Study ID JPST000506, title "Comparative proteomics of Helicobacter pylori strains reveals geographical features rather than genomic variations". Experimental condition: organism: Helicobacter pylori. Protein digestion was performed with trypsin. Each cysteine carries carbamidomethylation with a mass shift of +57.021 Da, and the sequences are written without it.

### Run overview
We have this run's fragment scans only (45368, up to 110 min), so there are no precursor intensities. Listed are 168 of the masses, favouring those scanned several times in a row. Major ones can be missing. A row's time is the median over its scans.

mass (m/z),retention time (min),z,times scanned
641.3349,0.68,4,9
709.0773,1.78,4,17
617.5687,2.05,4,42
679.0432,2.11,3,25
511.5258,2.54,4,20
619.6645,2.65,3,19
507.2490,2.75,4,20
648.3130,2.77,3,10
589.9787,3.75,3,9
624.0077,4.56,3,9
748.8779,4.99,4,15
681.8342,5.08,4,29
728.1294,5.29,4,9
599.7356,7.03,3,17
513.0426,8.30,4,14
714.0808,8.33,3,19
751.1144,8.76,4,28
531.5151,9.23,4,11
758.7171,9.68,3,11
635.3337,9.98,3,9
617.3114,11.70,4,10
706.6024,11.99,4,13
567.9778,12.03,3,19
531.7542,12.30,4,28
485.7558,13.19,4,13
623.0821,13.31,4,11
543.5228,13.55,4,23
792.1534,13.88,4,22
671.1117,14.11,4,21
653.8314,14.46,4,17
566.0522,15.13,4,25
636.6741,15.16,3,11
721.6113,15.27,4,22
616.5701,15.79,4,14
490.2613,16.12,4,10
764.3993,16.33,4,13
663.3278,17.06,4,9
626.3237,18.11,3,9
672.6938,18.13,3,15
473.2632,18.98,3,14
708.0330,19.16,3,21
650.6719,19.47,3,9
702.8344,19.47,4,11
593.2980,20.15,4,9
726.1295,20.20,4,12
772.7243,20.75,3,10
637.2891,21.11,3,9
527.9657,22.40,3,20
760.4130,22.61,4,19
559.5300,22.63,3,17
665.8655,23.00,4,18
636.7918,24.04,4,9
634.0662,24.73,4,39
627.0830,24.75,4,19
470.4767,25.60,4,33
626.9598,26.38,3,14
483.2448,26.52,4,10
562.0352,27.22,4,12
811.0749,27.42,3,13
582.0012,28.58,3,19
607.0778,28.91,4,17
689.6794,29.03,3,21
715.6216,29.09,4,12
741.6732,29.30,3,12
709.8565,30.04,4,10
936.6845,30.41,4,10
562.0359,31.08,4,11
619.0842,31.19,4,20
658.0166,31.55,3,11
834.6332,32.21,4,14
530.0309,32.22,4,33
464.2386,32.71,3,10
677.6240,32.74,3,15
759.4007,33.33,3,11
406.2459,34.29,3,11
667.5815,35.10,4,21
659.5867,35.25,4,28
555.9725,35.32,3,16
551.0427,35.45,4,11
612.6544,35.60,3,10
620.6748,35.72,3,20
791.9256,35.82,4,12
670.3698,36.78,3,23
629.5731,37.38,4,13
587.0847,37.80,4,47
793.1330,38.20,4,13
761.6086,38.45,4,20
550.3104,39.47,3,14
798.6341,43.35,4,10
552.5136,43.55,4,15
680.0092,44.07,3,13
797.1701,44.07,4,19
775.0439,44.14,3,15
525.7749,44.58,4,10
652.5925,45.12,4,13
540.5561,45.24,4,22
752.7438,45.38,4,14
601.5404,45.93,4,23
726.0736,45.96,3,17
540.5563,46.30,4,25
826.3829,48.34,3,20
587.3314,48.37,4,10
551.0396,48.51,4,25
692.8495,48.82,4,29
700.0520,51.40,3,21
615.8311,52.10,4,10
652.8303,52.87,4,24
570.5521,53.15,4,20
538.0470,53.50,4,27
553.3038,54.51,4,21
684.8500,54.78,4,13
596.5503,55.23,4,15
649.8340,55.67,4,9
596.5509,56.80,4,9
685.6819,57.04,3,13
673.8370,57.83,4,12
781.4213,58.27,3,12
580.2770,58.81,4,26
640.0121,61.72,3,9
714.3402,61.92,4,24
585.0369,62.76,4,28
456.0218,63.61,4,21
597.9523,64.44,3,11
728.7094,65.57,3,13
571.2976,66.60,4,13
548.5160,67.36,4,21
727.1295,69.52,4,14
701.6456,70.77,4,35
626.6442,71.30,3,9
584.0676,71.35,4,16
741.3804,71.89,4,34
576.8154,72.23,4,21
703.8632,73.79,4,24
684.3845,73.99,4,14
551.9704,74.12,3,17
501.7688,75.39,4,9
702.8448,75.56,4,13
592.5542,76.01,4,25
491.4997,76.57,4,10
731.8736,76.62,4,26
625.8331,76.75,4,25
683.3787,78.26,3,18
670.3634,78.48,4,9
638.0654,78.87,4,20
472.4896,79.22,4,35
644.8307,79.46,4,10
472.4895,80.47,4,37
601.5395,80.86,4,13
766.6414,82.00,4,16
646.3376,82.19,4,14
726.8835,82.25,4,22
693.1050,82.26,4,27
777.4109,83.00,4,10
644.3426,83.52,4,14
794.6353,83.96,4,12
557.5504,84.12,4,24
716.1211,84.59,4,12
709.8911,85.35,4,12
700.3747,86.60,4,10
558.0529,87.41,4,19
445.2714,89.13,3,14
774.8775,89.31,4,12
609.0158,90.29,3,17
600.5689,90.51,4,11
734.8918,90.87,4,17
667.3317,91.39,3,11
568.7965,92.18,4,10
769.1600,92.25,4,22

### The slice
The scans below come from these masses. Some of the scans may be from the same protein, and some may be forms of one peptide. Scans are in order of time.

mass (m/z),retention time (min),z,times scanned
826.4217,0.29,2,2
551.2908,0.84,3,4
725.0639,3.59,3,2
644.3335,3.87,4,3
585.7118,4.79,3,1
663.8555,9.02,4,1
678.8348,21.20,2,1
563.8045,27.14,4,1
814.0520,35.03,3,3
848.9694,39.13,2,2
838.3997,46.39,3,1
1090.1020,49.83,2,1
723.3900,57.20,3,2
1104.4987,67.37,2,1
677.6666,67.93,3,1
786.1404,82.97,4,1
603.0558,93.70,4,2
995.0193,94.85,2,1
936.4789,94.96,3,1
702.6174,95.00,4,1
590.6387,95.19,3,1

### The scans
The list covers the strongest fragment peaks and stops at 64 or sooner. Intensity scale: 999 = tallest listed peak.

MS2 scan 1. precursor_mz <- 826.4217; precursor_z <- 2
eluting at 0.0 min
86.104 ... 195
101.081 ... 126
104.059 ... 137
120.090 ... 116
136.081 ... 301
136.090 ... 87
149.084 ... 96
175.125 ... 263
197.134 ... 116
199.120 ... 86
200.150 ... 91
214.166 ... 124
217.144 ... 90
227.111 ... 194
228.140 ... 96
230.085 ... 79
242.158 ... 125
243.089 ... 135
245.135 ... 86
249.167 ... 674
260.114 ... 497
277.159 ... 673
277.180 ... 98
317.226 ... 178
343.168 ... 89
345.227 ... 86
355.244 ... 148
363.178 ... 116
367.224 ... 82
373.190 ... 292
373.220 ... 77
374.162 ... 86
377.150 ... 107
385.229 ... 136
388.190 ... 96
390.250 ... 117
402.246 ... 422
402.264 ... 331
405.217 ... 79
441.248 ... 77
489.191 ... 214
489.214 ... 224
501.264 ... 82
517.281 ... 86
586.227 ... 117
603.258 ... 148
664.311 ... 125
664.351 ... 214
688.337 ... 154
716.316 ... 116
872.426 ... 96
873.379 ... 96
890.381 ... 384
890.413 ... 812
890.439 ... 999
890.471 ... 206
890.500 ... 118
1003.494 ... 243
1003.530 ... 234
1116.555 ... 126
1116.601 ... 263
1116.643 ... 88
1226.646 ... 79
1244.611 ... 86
ID: YLMQLIPEFDNIR, probability 0.99
Protein: 2,3,4,5-tetrahydropyridine-2,6-dicarboxylate N-succinyltransferase (dapD, O25343)
Marked peaks: {"a1": 136.081, "y1": 175.125, "a2": 249.167, "b2": 277.159, "int(DNI)": 343.168, "int(LMQ)": 373.190, "int(FDN)": 377.150, "y3-NH3": 385.229, "y6-H2O²⁺": 388.190, "y3": 402.246, "y4": 517.281, "y5": 664.351, "y11²⁺": 688.337, "y7-H2O": 872.426, "y7-NH3": 873.379, "y7": 890.439, "y8": 1003.530, "y9": 1116.601, "y10-H2O": 1226.646}

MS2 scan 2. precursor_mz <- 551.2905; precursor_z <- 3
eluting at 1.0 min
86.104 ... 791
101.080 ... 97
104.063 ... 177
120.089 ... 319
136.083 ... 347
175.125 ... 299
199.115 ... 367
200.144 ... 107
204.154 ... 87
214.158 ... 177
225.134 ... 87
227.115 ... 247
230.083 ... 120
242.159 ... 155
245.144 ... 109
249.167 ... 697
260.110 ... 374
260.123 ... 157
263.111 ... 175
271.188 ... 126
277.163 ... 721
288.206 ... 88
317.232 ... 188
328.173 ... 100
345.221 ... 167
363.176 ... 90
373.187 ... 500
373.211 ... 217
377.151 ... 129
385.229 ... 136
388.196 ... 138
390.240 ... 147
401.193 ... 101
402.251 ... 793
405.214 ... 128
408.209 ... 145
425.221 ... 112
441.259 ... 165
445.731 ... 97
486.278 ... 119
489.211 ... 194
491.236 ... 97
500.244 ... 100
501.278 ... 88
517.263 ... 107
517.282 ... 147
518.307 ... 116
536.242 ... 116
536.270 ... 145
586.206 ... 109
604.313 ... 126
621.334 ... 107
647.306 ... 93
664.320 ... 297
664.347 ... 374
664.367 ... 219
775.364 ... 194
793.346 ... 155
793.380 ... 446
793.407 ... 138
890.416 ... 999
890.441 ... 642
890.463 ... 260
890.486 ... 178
The same neutral mass as scan 1, in a different charge state. The peaks in common include scan 1's b2, y1, y3, y4, y5 and y7.
ID: YLMQLIPEFDNIR, probability 0.99
Protein: 2,3,4,5-tetrahydropyridine-2,6-dicarboxylate N-succinyltransferase (dapD, O25343)
Marked peaks: {"y1": 175.125, "a2": 249.167, "y2-NH3": 271.188, "b2": 277.163, "y2": 288.206, "int(FDN)": 377.151, "y3-NH3": 385.229, "y6-H2O²⁺": 388.196, "y3": 402.251, "b3": 408.209, "y7²⁺": 445.731, "int(LMQL)": 486.278, "int(PEFD)": 489.211, "y4-NH3": 500.244, "y4": 517.282, "b4": 536.242, "y5-NH3": 647.306, "y5": 664.347, "y6-H2O": 775.364, "y6": 793.380, "y7": 890.441}

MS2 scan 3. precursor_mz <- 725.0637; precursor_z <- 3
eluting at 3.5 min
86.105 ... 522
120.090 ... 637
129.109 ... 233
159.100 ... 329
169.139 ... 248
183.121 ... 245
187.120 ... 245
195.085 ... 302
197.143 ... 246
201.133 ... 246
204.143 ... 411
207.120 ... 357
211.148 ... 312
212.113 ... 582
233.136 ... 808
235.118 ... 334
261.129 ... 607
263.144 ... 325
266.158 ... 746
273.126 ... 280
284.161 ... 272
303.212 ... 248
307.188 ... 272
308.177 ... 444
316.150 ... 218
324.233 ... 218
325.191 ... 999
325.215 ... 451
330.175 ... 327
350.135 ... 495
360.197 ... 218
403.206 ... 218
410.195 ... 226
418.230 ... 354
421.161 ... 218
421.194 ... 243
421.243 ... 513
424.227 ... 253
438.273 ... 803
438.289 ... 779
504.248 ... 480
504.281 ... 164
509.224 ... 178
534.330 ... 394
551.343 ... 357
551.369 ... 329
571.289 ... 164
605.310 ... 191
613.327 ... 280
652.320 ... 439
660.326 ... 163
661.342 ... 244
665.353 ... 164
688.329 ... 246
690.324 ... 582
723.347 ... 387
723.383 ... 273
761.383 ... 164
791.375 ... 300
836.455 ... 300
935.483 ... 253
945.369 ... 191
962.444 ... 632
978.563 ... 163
ID: NPLLIPVSSGPYVIASFDVGK, probability 0.99
Protein: ABC transporter substrate-binding protein (EC547_04330, A0AB37UZZ7)
Marked peaks: {"int(PVS)": 284.161, "y3": 303.212, "b3-H2O": 307.188, "int(PLL)": 324.233, "b3": 325.191, "int(SFD)": 350.135, "int(PYV)": 360.197, "y4": 418.230, "b4-NH3": 421.243, "b4": 438.273, "b5-NH3": 534.330, "b5": 551.343, "y6": 652.320, "y13-H2O²⁺": 661.342, "y7": 723.383, "y8": 836.455, "y9": 935.483, "b10": 978.563}

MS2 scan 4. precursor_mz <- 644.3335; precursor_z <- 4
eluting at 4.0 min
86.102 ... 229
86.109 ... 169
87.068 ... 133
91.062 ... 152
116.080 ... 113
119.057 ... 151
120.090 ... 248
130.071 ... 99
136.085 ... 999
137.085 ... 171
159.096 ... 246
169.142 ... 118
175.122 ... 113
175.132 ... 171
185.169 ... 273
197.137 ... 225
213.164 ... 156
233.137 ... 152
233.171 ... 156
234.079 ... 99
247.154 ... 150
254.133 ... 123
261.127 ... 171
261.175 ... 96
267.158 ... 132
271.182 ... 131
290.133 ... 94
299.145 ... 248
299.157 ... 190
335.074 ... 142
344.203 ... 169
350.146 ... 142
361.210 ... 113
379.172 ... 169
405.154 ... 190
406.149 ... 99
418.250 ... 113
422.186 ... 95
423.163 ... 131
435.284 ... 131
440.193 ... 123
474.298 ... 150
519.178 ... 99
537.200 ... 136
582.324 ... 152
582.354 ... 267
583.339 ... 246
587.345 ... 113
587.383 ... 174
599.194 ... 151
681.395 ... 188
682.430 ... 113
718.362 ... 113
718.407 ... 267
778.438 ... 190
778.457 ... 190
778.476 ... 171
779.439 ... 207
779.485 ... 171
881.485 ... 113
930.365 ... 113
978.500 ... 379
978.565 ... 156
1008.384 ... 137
ID: IVIFVEHTSNDLNNPYMLLWR, probability 0.90
Protein: a variant or close relative of Menaquinone biosynthesis decarboxylase (F7218_05905, A0A7K1P194)
Marked peaks: {"immonium W": 159.096, "y1": 175.122, "a2": 185.169, "b2": 213.164, "y2": 361.210, "y3": 474.298, "y4": 587.383, "y5": 718.407, "y6": 881.485, "y7": 978.500}

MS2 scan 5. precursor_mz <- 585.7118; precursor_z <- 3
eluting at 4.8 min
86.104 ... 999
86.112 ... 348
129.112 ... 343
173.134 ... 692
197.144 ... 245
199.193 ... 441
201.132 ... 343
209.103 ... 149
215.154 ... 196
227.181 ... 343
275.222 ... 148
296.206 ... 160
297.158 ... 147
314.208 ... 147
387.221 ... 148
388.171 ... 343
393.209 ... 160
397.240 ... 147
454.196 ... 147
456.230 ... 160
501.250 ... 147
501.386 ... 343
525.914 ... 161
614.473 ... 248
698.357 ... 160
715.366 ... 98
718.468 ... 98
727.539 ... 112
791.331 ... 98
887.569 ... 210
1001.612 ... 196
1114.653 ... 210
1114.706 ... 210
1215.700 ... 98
ID: LLSLITLNCIILLKK, probability 0.99
Protein: Putative L-lactate dehydrogenase subunit YkgG (BCM300_00142, A0A238GTJ9)
Marked peaks: {"b2": 227.181, "b3-H2O": 296.206, "b3": 314.208, "int(LNC)": 388.171, "int(LNCI)": 501.250, "y4": 501.386, "y5": 614.473, "y6": 727.539, "y7": 887.569, "y8": 1001.612, "y9": 1114.706}

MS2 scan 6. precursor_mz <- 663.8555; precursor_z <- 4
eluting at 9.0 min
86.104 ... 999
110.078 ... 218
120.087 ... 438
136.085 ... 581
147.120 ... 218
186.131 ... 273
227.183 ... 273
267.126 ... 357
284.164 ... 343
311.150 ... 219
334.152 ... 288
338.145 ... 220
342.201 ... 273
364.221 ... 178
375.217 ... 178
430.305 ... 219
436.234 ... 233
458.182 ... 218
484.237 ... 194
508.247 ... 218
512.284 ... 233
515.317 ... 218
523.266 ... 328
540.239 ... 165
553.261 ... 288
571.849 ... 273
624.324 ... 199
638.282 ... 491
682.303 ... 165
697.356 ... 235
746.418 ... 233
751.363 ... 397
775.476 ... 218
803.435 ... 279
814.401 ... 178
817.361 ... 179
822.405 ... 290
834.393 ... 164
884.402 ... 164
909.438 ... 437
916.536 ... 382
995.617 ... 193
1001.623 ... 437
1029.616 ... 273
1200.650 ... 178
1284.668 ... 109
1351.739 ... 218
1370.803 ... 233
ID: GIIHRPELILLDEPFSALDSFNR, probability 0.99
Protein: ABC transporter ATP-binding protein (C2842_04180, A0AAC8SAZ3)
Marked peaks: {"int(LLD)": 342.201, "y3": 436.234, "b9²⁺": 515.317, "y4": 523.266, "b10²⁺": 571.849, "y5": 638.282, "y6": 751.363, "b7": 803.435, "y7": 822.405, "y8": 909.438, "b8": 916.536, "a9": 1001.623, "b9": 1029.616, "b12": 1370.803}

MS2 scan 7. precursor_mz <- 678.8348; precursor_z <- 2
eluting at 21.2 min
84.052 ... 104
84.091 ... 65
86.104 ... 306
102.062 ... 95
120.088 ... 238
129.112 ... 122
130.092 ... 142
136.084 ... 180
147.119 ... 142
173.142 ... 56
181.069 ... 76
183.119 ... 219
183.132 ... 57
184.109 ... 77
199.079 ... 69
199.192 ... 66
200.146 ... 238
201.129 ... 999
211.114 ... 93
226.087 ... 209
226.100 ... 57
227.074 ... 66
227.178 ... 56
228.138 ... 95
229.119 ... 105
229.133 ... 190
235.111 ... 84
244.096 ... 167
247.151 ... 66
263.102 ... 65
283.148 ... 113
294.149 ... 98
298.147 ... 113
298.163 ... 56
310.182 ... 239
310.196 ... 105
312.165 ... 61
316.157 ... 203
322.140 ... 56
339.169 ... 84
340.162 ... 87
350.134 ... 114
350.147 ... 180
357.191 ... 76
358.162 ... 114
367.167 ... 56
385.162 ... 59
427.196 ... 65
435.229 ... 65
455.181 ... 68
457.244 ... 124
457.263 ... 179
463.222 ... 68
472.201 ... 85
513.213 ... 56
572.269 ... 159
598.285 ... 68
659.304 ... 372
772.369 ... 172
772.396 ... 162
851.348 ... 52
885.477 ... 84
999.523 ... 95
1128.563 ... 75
ID: DLENIISDFYK, probability 0.99
Protein: Isoprenyl transferase (uppS, A0AAD1DAH4)
Marked peaks: {"a2": 201.129, "b2-H2O": 211.114, "b2": 229.119, "y2": 310.182, "int(SDF)": 350.134, "b3": 358.162, "b4-NH3": 455.181, "y3": 457.244, "int(ISDF)": 463.222, "b4": 472.201, "y4": 572.269, "y5": 659.304, "y6": 772.396, "y7": 885.477, "y8": 999.523, "y9": 1128.563}

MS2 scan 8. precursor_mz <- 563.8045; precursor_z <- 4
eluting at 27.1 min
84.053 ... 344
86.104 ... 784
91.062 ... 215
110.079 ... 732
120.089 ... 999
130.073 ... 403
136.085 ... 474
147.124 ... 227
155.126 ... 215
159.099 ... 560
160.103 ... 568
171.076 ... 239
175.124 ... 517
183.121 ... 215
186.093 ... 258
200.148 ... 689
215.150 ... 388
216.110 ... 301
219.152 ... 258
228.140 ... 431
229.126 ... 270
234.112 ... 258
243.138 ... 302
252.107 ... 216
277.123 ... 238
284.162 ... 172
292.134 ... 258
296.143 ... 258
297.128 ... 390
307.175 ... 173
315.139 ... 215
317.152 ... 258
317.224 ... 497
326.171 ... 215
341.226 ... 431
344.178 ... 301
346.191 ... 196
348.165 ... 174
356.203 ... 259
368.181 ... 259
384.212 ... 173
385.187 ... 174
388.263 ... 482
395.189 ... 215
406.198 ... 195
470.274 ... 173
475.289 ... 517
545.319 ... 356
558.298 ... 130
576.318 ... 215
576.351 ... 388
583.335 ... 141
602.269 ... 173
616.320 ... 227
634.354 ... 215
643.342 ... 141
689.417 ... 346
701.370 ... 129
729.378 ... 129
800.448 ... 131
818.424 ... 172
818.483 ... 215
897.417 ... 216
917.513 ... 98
ID: NILELYQNAEFVEITSAGLK, probability 0.99
Protein: Inosine-5'-monophosphate dehydrogenase (guaB, P56088)
Marked peaks: {"a2": 200.148, "b2": 228.140, "int(NAE-H2O)": 297.128, "int(NAE)": 315.139, "int(TSAG)": 317.152, "y3": 317.224, "b3": 341.226, "int(AEF)": 348.165, "y4": 388.263, "b4": 470.274, "y5": 475.289, "y6": 576.351, "b5": 583.335, "y7": 689.417, "b6-NH3": 729.378, "y8-H2O": 800.448, "y8": 818.483, "y9": 917.513}

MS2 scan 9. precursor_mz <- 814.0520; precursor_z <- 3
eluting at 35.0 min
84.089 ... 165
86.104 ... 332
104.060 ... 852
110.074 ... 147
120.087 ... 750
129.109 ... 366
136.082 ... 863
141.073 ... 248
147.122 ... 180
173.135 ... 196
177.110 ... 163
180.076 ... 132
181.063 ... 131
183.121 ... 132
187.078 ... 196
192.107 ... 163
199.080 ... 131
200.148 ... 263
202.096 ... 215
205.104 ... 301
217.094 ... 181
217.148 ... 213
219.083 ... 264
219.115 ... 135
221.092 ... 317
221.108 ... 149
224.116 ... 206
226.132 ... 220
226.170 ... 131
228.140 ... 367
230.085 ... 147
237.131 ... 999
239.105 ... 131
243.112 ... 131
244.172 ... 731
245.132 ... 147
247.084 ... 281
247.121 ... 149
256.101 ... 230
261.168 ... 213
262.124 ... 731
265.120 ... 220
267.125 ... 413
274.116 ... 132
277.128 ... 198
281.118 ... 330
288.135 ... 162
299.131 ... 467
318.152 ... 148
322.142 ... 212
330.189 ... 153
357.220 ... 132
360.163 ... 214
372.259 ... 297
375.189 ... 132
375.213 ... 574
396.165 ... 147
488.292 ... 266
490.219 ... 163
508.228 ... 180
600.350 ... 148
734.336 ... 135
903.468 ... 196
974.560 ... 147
ID: ADMYTYGFGTDMLFNIIDKPK, probability 0.90
Protein: Outer membrane protein (HGK51_07265, A0ABD7CED5)
Marked peaks: {"b2": 187.078, "y2": 244.172, "y6²⁺": 357.220, "y3": 372.259, "y5": 600.350, "y8": 974.560}

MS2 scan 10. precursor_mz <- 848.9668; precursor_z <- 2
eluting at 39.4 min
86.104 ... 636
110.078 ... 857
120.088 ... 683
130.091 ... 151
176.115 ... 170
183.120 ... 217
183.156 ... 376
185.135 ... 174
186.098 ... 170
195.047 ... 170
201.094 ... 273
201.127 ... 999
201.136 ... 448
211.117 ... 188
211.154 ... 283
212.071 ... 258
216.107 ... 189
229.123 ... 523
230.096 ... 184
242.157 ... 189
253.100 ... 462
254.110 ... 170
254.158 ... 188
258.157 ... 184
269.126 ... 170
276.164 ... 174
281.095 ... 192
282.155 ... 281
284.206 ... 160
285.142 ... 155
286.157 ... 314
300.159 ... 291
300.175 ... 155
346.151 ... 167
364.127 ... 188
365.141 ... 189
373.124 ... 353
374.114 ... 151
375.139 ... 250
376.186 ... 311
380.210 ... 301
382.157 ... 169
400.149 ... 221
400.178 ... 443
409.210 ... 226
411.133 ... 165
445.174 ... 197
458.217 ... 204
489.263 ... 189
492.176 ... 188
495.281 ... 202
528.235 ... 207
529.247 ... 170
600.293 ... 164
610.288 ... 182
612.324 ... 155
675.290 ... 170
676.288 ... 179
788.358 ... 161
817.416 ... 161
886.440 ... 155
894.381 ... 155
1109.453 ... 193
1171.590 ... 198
ID: EVALLAGLIAEQLGGDK, probability 0.90
Protein: Ribonuclease Y (rny, O25455)
Marked peaks: {"y1-NH3": 130.091, "a2": 201.127, "b2-H2O": 211.117, "b2": 229.123, "b3-H2O": 282.155, "b3": 300.159, "y4": 376.186, "y8²⁺": 409.210, "y5": 489.263, "y6-NH3": 600.293, "y8": 817.416}

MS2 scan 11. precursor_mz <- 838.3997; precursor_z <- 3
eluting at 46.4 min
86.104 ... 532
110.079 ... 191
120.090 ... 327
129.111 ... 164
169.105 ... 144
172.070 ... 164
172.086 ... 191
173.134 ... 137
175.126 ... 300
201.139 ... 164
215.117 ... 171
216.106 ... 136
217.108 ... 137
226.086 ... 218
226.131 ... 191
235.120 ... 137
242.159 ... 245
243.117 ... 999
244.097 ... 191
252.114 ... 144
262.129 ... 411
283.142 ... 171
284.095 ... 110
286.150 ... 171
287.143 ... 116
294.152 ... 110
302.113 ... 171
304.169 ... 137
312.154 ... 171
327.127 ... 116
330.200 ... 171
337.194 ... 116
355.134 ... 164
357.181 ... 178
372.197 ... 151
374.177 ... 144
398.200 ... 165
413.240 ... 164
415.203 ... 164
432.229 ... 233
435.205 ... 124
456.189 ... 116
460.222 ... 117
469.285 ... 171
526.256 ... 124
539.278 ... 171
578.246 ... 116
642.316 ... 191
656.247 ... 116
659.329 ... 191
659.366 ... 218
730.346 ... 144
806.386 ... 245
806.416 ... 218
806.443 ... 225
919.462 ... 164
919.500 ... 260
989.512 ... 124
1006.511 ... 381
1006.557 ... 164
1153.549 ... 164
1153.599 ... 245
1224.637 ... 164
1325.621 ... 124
ID: TNAYKNGGLFQVPFGDVSANDNGK, probability 0.55
Protein: Outer membrane protein (HGK51_07265, A0ABD7CED5), if the peptide is right
Marked peaks: {"b2": 216.106, "y4²⁺": 217.108, "b3": 287.143, "y4-H2O": 415.203, "b9²⁺": 460.222, "b8": 806.386, "b9": 919.462}

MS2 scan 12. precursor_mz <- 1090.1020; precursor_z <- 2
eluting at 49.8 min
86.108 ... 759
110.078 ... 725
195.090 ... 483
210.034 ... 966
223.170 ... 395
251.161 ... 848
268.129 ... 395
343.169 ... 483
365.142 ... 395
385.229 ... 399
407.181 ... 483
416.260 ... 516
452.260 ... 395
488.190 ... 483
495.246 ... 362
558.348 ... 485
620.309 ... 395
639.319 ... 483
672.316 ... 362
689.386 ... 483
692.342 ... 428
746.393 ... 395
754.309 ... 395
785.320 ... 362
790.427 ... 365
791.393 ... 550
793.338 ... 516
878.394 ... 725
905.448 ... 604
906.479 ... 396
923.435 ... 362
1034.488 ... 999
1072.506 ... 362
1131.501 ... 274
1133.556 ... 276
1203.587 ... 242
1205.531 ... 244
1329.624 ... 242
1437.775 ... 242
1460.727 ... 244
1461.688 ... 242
ID: unknown

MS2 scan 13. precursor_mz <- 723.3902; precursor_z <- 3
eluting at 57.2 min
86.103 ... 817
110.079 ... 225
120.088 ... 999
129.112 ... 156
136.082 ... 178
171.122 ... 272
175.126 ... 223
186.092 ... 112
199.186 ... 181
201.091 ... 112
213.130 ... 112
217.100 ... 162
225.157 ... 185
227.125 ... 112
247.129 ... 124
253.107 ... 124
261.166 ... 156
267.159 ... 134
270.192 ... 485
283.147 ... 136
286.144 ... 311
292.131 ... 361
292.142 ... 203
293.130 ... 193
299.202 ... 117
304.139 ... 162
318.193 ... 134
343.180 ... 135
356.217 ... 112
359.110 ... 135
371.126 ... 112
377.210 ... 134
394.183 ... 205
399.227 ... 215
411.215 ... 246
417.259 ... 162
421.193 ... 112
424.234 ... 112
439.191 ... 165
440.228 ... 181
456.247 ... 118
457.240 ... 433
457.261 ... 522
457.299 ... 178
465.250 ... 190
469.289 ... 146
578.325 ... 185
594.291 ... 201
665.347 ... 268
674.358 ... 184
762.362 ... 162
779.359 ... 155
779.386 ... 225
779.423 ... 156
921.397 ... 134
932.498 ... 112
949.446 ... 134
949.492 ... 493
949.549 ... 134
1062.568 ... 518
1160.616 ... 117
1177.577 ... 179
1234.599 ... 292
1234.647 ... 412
ID: SGFFIGVILGDIGINAHPNAR, probability 0.99
Protein: Outer membrane beta-barrel protein (HG562_02200, A0AAE7TSA0)
Marked peaks: {"immonium R": 129.112, "b3": 292.131, "y3-NH3": 343.180, "int(ILGD)": 399.227, "b4-H2O": 421.193, "b4": 439.191, "y4-NH3": 440.228, "y4": 457.261, "int(GFFI)": 465.250, "y5": 594.291, "y6": 665.347, "y13²⁺": 674.358, "y7-NH3": 762.362, "y7": 779.386, "y9-NH3": 932.498, "y9": 949.492, "y10": 1062.568, "y11-NH3": 1160.616, "y11": 1177.577, "y12": 1234.647}

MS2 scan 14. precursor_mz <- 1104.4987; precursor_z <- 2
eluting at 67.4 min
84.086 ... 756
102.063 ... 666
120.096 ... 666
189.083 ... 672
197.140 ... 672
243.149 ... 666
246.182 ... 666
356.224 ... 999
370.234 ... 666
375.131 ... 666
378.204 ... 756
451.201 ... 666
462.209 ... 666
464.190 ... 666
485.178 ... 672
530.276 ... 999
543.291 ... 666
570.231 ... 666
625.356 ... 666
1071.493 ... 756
ID: unassigned

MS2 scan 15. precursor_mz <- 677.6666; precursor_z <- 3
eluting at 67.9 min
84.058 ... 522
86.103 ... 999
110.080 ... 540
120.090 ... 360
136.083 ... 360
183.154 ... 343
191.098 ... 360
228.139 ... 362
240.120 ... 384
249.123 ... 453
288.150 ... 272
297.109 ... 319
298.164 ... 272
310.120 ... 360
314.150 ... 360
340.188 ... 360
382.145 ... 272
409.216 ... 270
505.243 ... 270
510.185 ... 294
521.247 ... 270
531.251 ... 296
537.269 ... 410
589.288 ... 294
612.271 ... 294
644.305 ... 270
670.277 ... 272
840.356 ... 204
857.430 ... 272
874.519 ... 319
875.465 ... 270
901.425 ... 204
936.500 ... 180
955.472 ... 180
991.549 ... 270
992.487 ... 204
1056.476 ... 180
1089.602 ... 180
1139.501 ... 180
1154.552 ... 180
ID: none found

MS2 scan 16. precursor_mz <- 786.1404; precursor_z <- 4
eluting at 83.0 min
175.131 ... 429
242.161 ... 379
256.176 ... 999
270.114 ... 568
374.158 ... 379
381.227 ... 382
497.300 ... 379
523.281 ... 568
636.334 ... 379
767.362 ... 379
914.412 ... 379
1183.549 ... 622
ID: ALALGASSVMIGSLLAGTEESPGDFMIYQGR, probability 0.60
Protein: Inosine-5'-monophosphate dehydrogenase (guaB, P56088), if the peptide is right
Marked peaks: {"b6": 497.300, "y4": 523.281, "y5": 636.334, "y6": 767.362, "y7": 914.412, "y10": 1183.549}

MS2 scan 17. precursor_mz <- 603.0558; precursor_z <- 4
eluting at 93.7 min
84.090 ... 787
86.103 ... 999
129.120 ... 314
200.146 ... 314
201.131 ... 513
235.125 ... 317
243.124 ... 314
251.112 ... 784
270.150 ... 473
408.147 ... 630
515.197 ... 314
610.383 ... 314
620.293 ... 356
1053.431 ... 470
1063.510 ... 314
ID: DYEIVLQVGDTLHDFDALFAK, probability 0.30 / DYEIVLQVGDTLHDFDAIFAK, probability 0.30
Protein: 5'-nucleotidase, lipoprotein e(P4) family (HGK51_06145, A0ABD7CDB6), if the peptide is right
Marked peaks (first sequence): {"y2-NH3": 201.131, "a2": 251.112, "b3": 408.147, "b5": 620.293, "y9": 1063.510}

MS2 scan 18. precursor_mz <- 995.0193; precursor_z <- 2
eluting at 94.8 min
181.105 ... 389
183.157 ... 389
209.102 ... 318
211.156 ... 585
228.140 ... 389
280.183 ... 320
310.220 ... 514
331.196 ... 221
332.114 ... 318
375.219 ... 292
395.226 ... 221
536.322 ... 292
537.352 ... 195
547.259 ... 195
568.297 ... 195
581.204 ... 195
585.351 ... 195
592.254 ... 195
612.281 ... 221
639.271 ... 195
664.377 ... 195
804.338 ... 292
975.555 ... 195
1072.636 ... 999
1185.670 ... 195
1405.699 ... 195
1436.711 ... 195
ID: EPVSEDFLPLVVQFLEK, probability 0.90
Protein: Polyribonucleotide nucleotidyltransferase (pnp, Q9ZK11)
Marked peaks: {"y4": 536.322, "b6-H2O": 639.271, "y5": 664.377, "b7": 804.338, "y8": 975.555, "y9": 1072.636, "b13-NH3": 1436.711}

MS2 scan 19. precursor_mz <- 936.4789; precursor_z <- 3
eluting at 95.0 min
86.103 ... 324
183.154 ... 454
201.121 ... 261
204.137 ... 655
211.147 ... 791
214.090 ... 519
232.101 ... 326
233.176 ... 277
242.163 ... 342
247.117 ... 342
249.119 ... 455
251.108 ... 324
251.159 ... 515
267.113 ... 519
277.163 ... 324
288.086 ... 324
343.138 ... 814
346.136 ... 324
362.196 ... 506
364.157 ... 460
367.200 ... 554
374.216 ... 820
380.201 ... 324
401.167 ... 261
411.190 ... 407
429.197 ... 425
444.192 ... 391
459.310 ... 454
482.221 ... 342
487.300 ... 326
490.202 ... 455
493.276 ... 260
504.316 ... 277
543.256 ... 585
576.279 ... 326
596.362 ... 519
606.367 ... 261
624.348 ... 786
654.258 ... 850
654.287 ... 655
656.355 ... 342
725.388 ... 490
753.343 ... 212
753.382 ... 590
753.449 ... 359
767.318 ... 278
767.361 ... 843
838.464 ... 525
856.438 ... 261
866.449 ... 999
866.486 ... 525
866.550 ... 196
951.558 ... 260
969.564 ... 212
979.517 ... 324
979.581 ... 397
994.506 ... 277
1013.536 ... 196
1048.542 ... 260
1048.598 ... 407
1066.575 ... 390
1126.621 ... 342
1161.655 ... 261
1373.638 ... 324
ID: SGSEFLPLYLHEIISIAAVIGDDYGK, probability 0.90
Protein: 3'-5' exonuclease (HGK51_03360, A0ABD7CCB3)
Marked peaks: {"y2": 204.137, "b3-H2O": 214.090, "b3": 232.101, "int(GDD)": 288.086, "b4-H2O": 343.138, "int(SEF)": 364.157, "y3": 367.200, "int(PLY)": 374.216, "int(LHE)": 380.201, "int(IGDD)": 401.167, "y4": 482.221, "int(LPLY)": 487.300, "b5-H2O": 490.202, "int(YLHE)": 543.256, "y6": 654.287, "y7": 767.361, "y8": 866.449, "b9": 994.506, "b12": 1373.638}

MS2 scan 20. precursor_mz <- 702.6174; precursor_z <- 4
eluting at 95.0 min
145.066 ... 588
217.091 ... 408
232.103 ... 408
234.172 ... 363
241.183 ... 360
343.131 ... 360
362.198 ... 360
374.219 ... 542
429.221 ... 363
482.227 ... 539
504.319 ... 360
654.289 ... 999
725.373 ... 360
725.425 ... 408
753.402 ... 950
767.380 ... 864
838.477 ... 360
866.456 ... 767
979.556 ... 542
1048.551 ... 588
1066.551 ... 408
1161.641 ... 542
The same neutral mass as scan 19, in a different charge state and at about the same time. Recurring here: that scan's b3, y4, y6, y7 and y8.
ID: SGSEFLPLYLHEIISIAAVIGDDYGK, probability 0.60
Protein: 3'-5' exonuclease (HGK51_03360, A0ABD7CCB3), if the peptide is right
Marked peaks: {"b2": 145.066, "b3": 232.103, "b4-H2O": 343.131, "int(PLY)": 374.219, "y4": 482.227, "y6": 654.289, "y7": 767.380, "y8": 866.456}

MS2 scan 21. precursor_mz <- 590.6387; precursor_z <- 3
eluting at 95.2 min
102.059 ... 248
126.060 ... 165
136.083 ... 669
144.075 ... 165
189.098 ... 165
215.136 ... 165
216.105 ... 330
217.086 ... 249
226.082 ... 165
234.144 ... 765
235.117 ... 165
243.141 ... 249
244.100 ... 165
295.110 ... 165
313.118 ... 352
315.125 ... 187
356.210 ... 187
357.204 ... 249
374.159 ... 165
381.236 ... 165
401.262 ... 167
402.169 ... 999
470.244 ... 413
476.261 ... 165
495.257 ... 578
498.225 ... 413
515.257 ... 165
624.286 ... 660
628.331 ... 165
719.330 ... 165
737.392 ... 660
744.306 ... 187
ID: DTNAIIEYILENFSK, probability 0.99
Protein: Menaquinone biosynthesis decarboxylase (F7218_05905, A0A7K1P194) (or a close relative)
Marked peaks: {"b2": 217.086, "y2": 234.144, "b3-H2O": 313.118, "b4": 402.169, "y4": 495.257, "b5-NH3": 498.225, "b5": 515.257, "y5": 624.286, "b6": 628.331, "y6": 737.392}

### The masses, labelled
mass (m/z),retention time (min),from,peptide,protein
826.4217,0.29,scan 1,YLMQLIPEFDNIR,dapD
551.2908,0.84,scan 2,YLMQLIPEFDNIR,dapD
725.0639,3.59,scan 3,NPLLIPVSSGPYVIASFDVGK,ABC transporter substrate-binding protein (A0AB37UZZ7)
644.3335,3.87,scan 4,IVIFVEHTSNDLNNPYMLLWR,a variant or close relative of Menaquinone biosynthesis decarboxylase (A0A7K1P194)
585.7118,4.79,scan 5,LLSLITLNCIILLKK,Putative L-lactate dehydrogenase subunit YkgG (A0A238GTJ9)
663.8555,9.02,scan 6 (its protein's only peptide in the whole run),GIIHRPELILLDEPFSALDSFNR,ABC transporter ATP-binding protein (A0AAC8SAZ3) (rests on one peptide)
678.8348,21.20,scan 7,DLENIISDFYK,uppS
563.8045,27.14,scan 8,NILELYQNAEFVEITSAGLK,guaB
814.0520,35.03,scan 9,ADMYTYGFGTDMLFNIIDKPK,Outer membrane protein (A0ABD7CED5)
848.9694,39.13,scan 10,EVALLAGLIAEQLGGDK,rny
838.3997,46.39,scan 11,TNAYKNGGLFQVPFGDVSANDNGK (uncertain),"Outer membrane protein (A0ABD7CED5), if the peptide is right"
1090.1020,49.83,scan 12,unknown,-
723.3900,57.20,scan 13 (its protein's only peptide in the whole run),SGFFIGVILGDIGINAHPNAR,Outer membrane beta-barrel protein (A0AAE7TSA0) (rests on one peptide)
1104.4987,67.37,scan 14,unknown,-
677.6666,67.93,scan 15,unknown,-
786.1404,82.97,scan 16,ALALGASSVMIGSLLAGTEESPGDFMIYQGR (uncertain),"guaB, if the peptide is right"
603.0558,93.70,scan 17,DYEIVLQVGDTLHDFDALFAK (only a guess),"5'-nucleotidase, lipoprotein e(P4) family (A0ABD7CDB6), if the peptide is right"
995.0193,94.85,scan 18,EPVSEDFLPLVVQFLEK,pnp
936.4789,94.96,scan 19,SGSEFLPLYLHEIISIAAVIGDDYGK,3'-5' exonuclease (A0ABD7CCB3)
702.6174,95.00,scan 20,SGSEFLPLYLHEIISIAAVIGDDYGK (uncertain),"3'-5' exonuclease (A0ABD7CCB3), if the peptide is right"
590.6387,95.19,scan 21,DTNAIIEYILENFSK,Menaquinone biosynthesis decarboxylase (A0A7K1P194) (or a close relative)

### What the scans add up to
- Scans 4 and 21: 2 peptides of Menaquinone biosynthesis decarboxylase (F7218_05905, A0A7K1P194) or of its close relatives.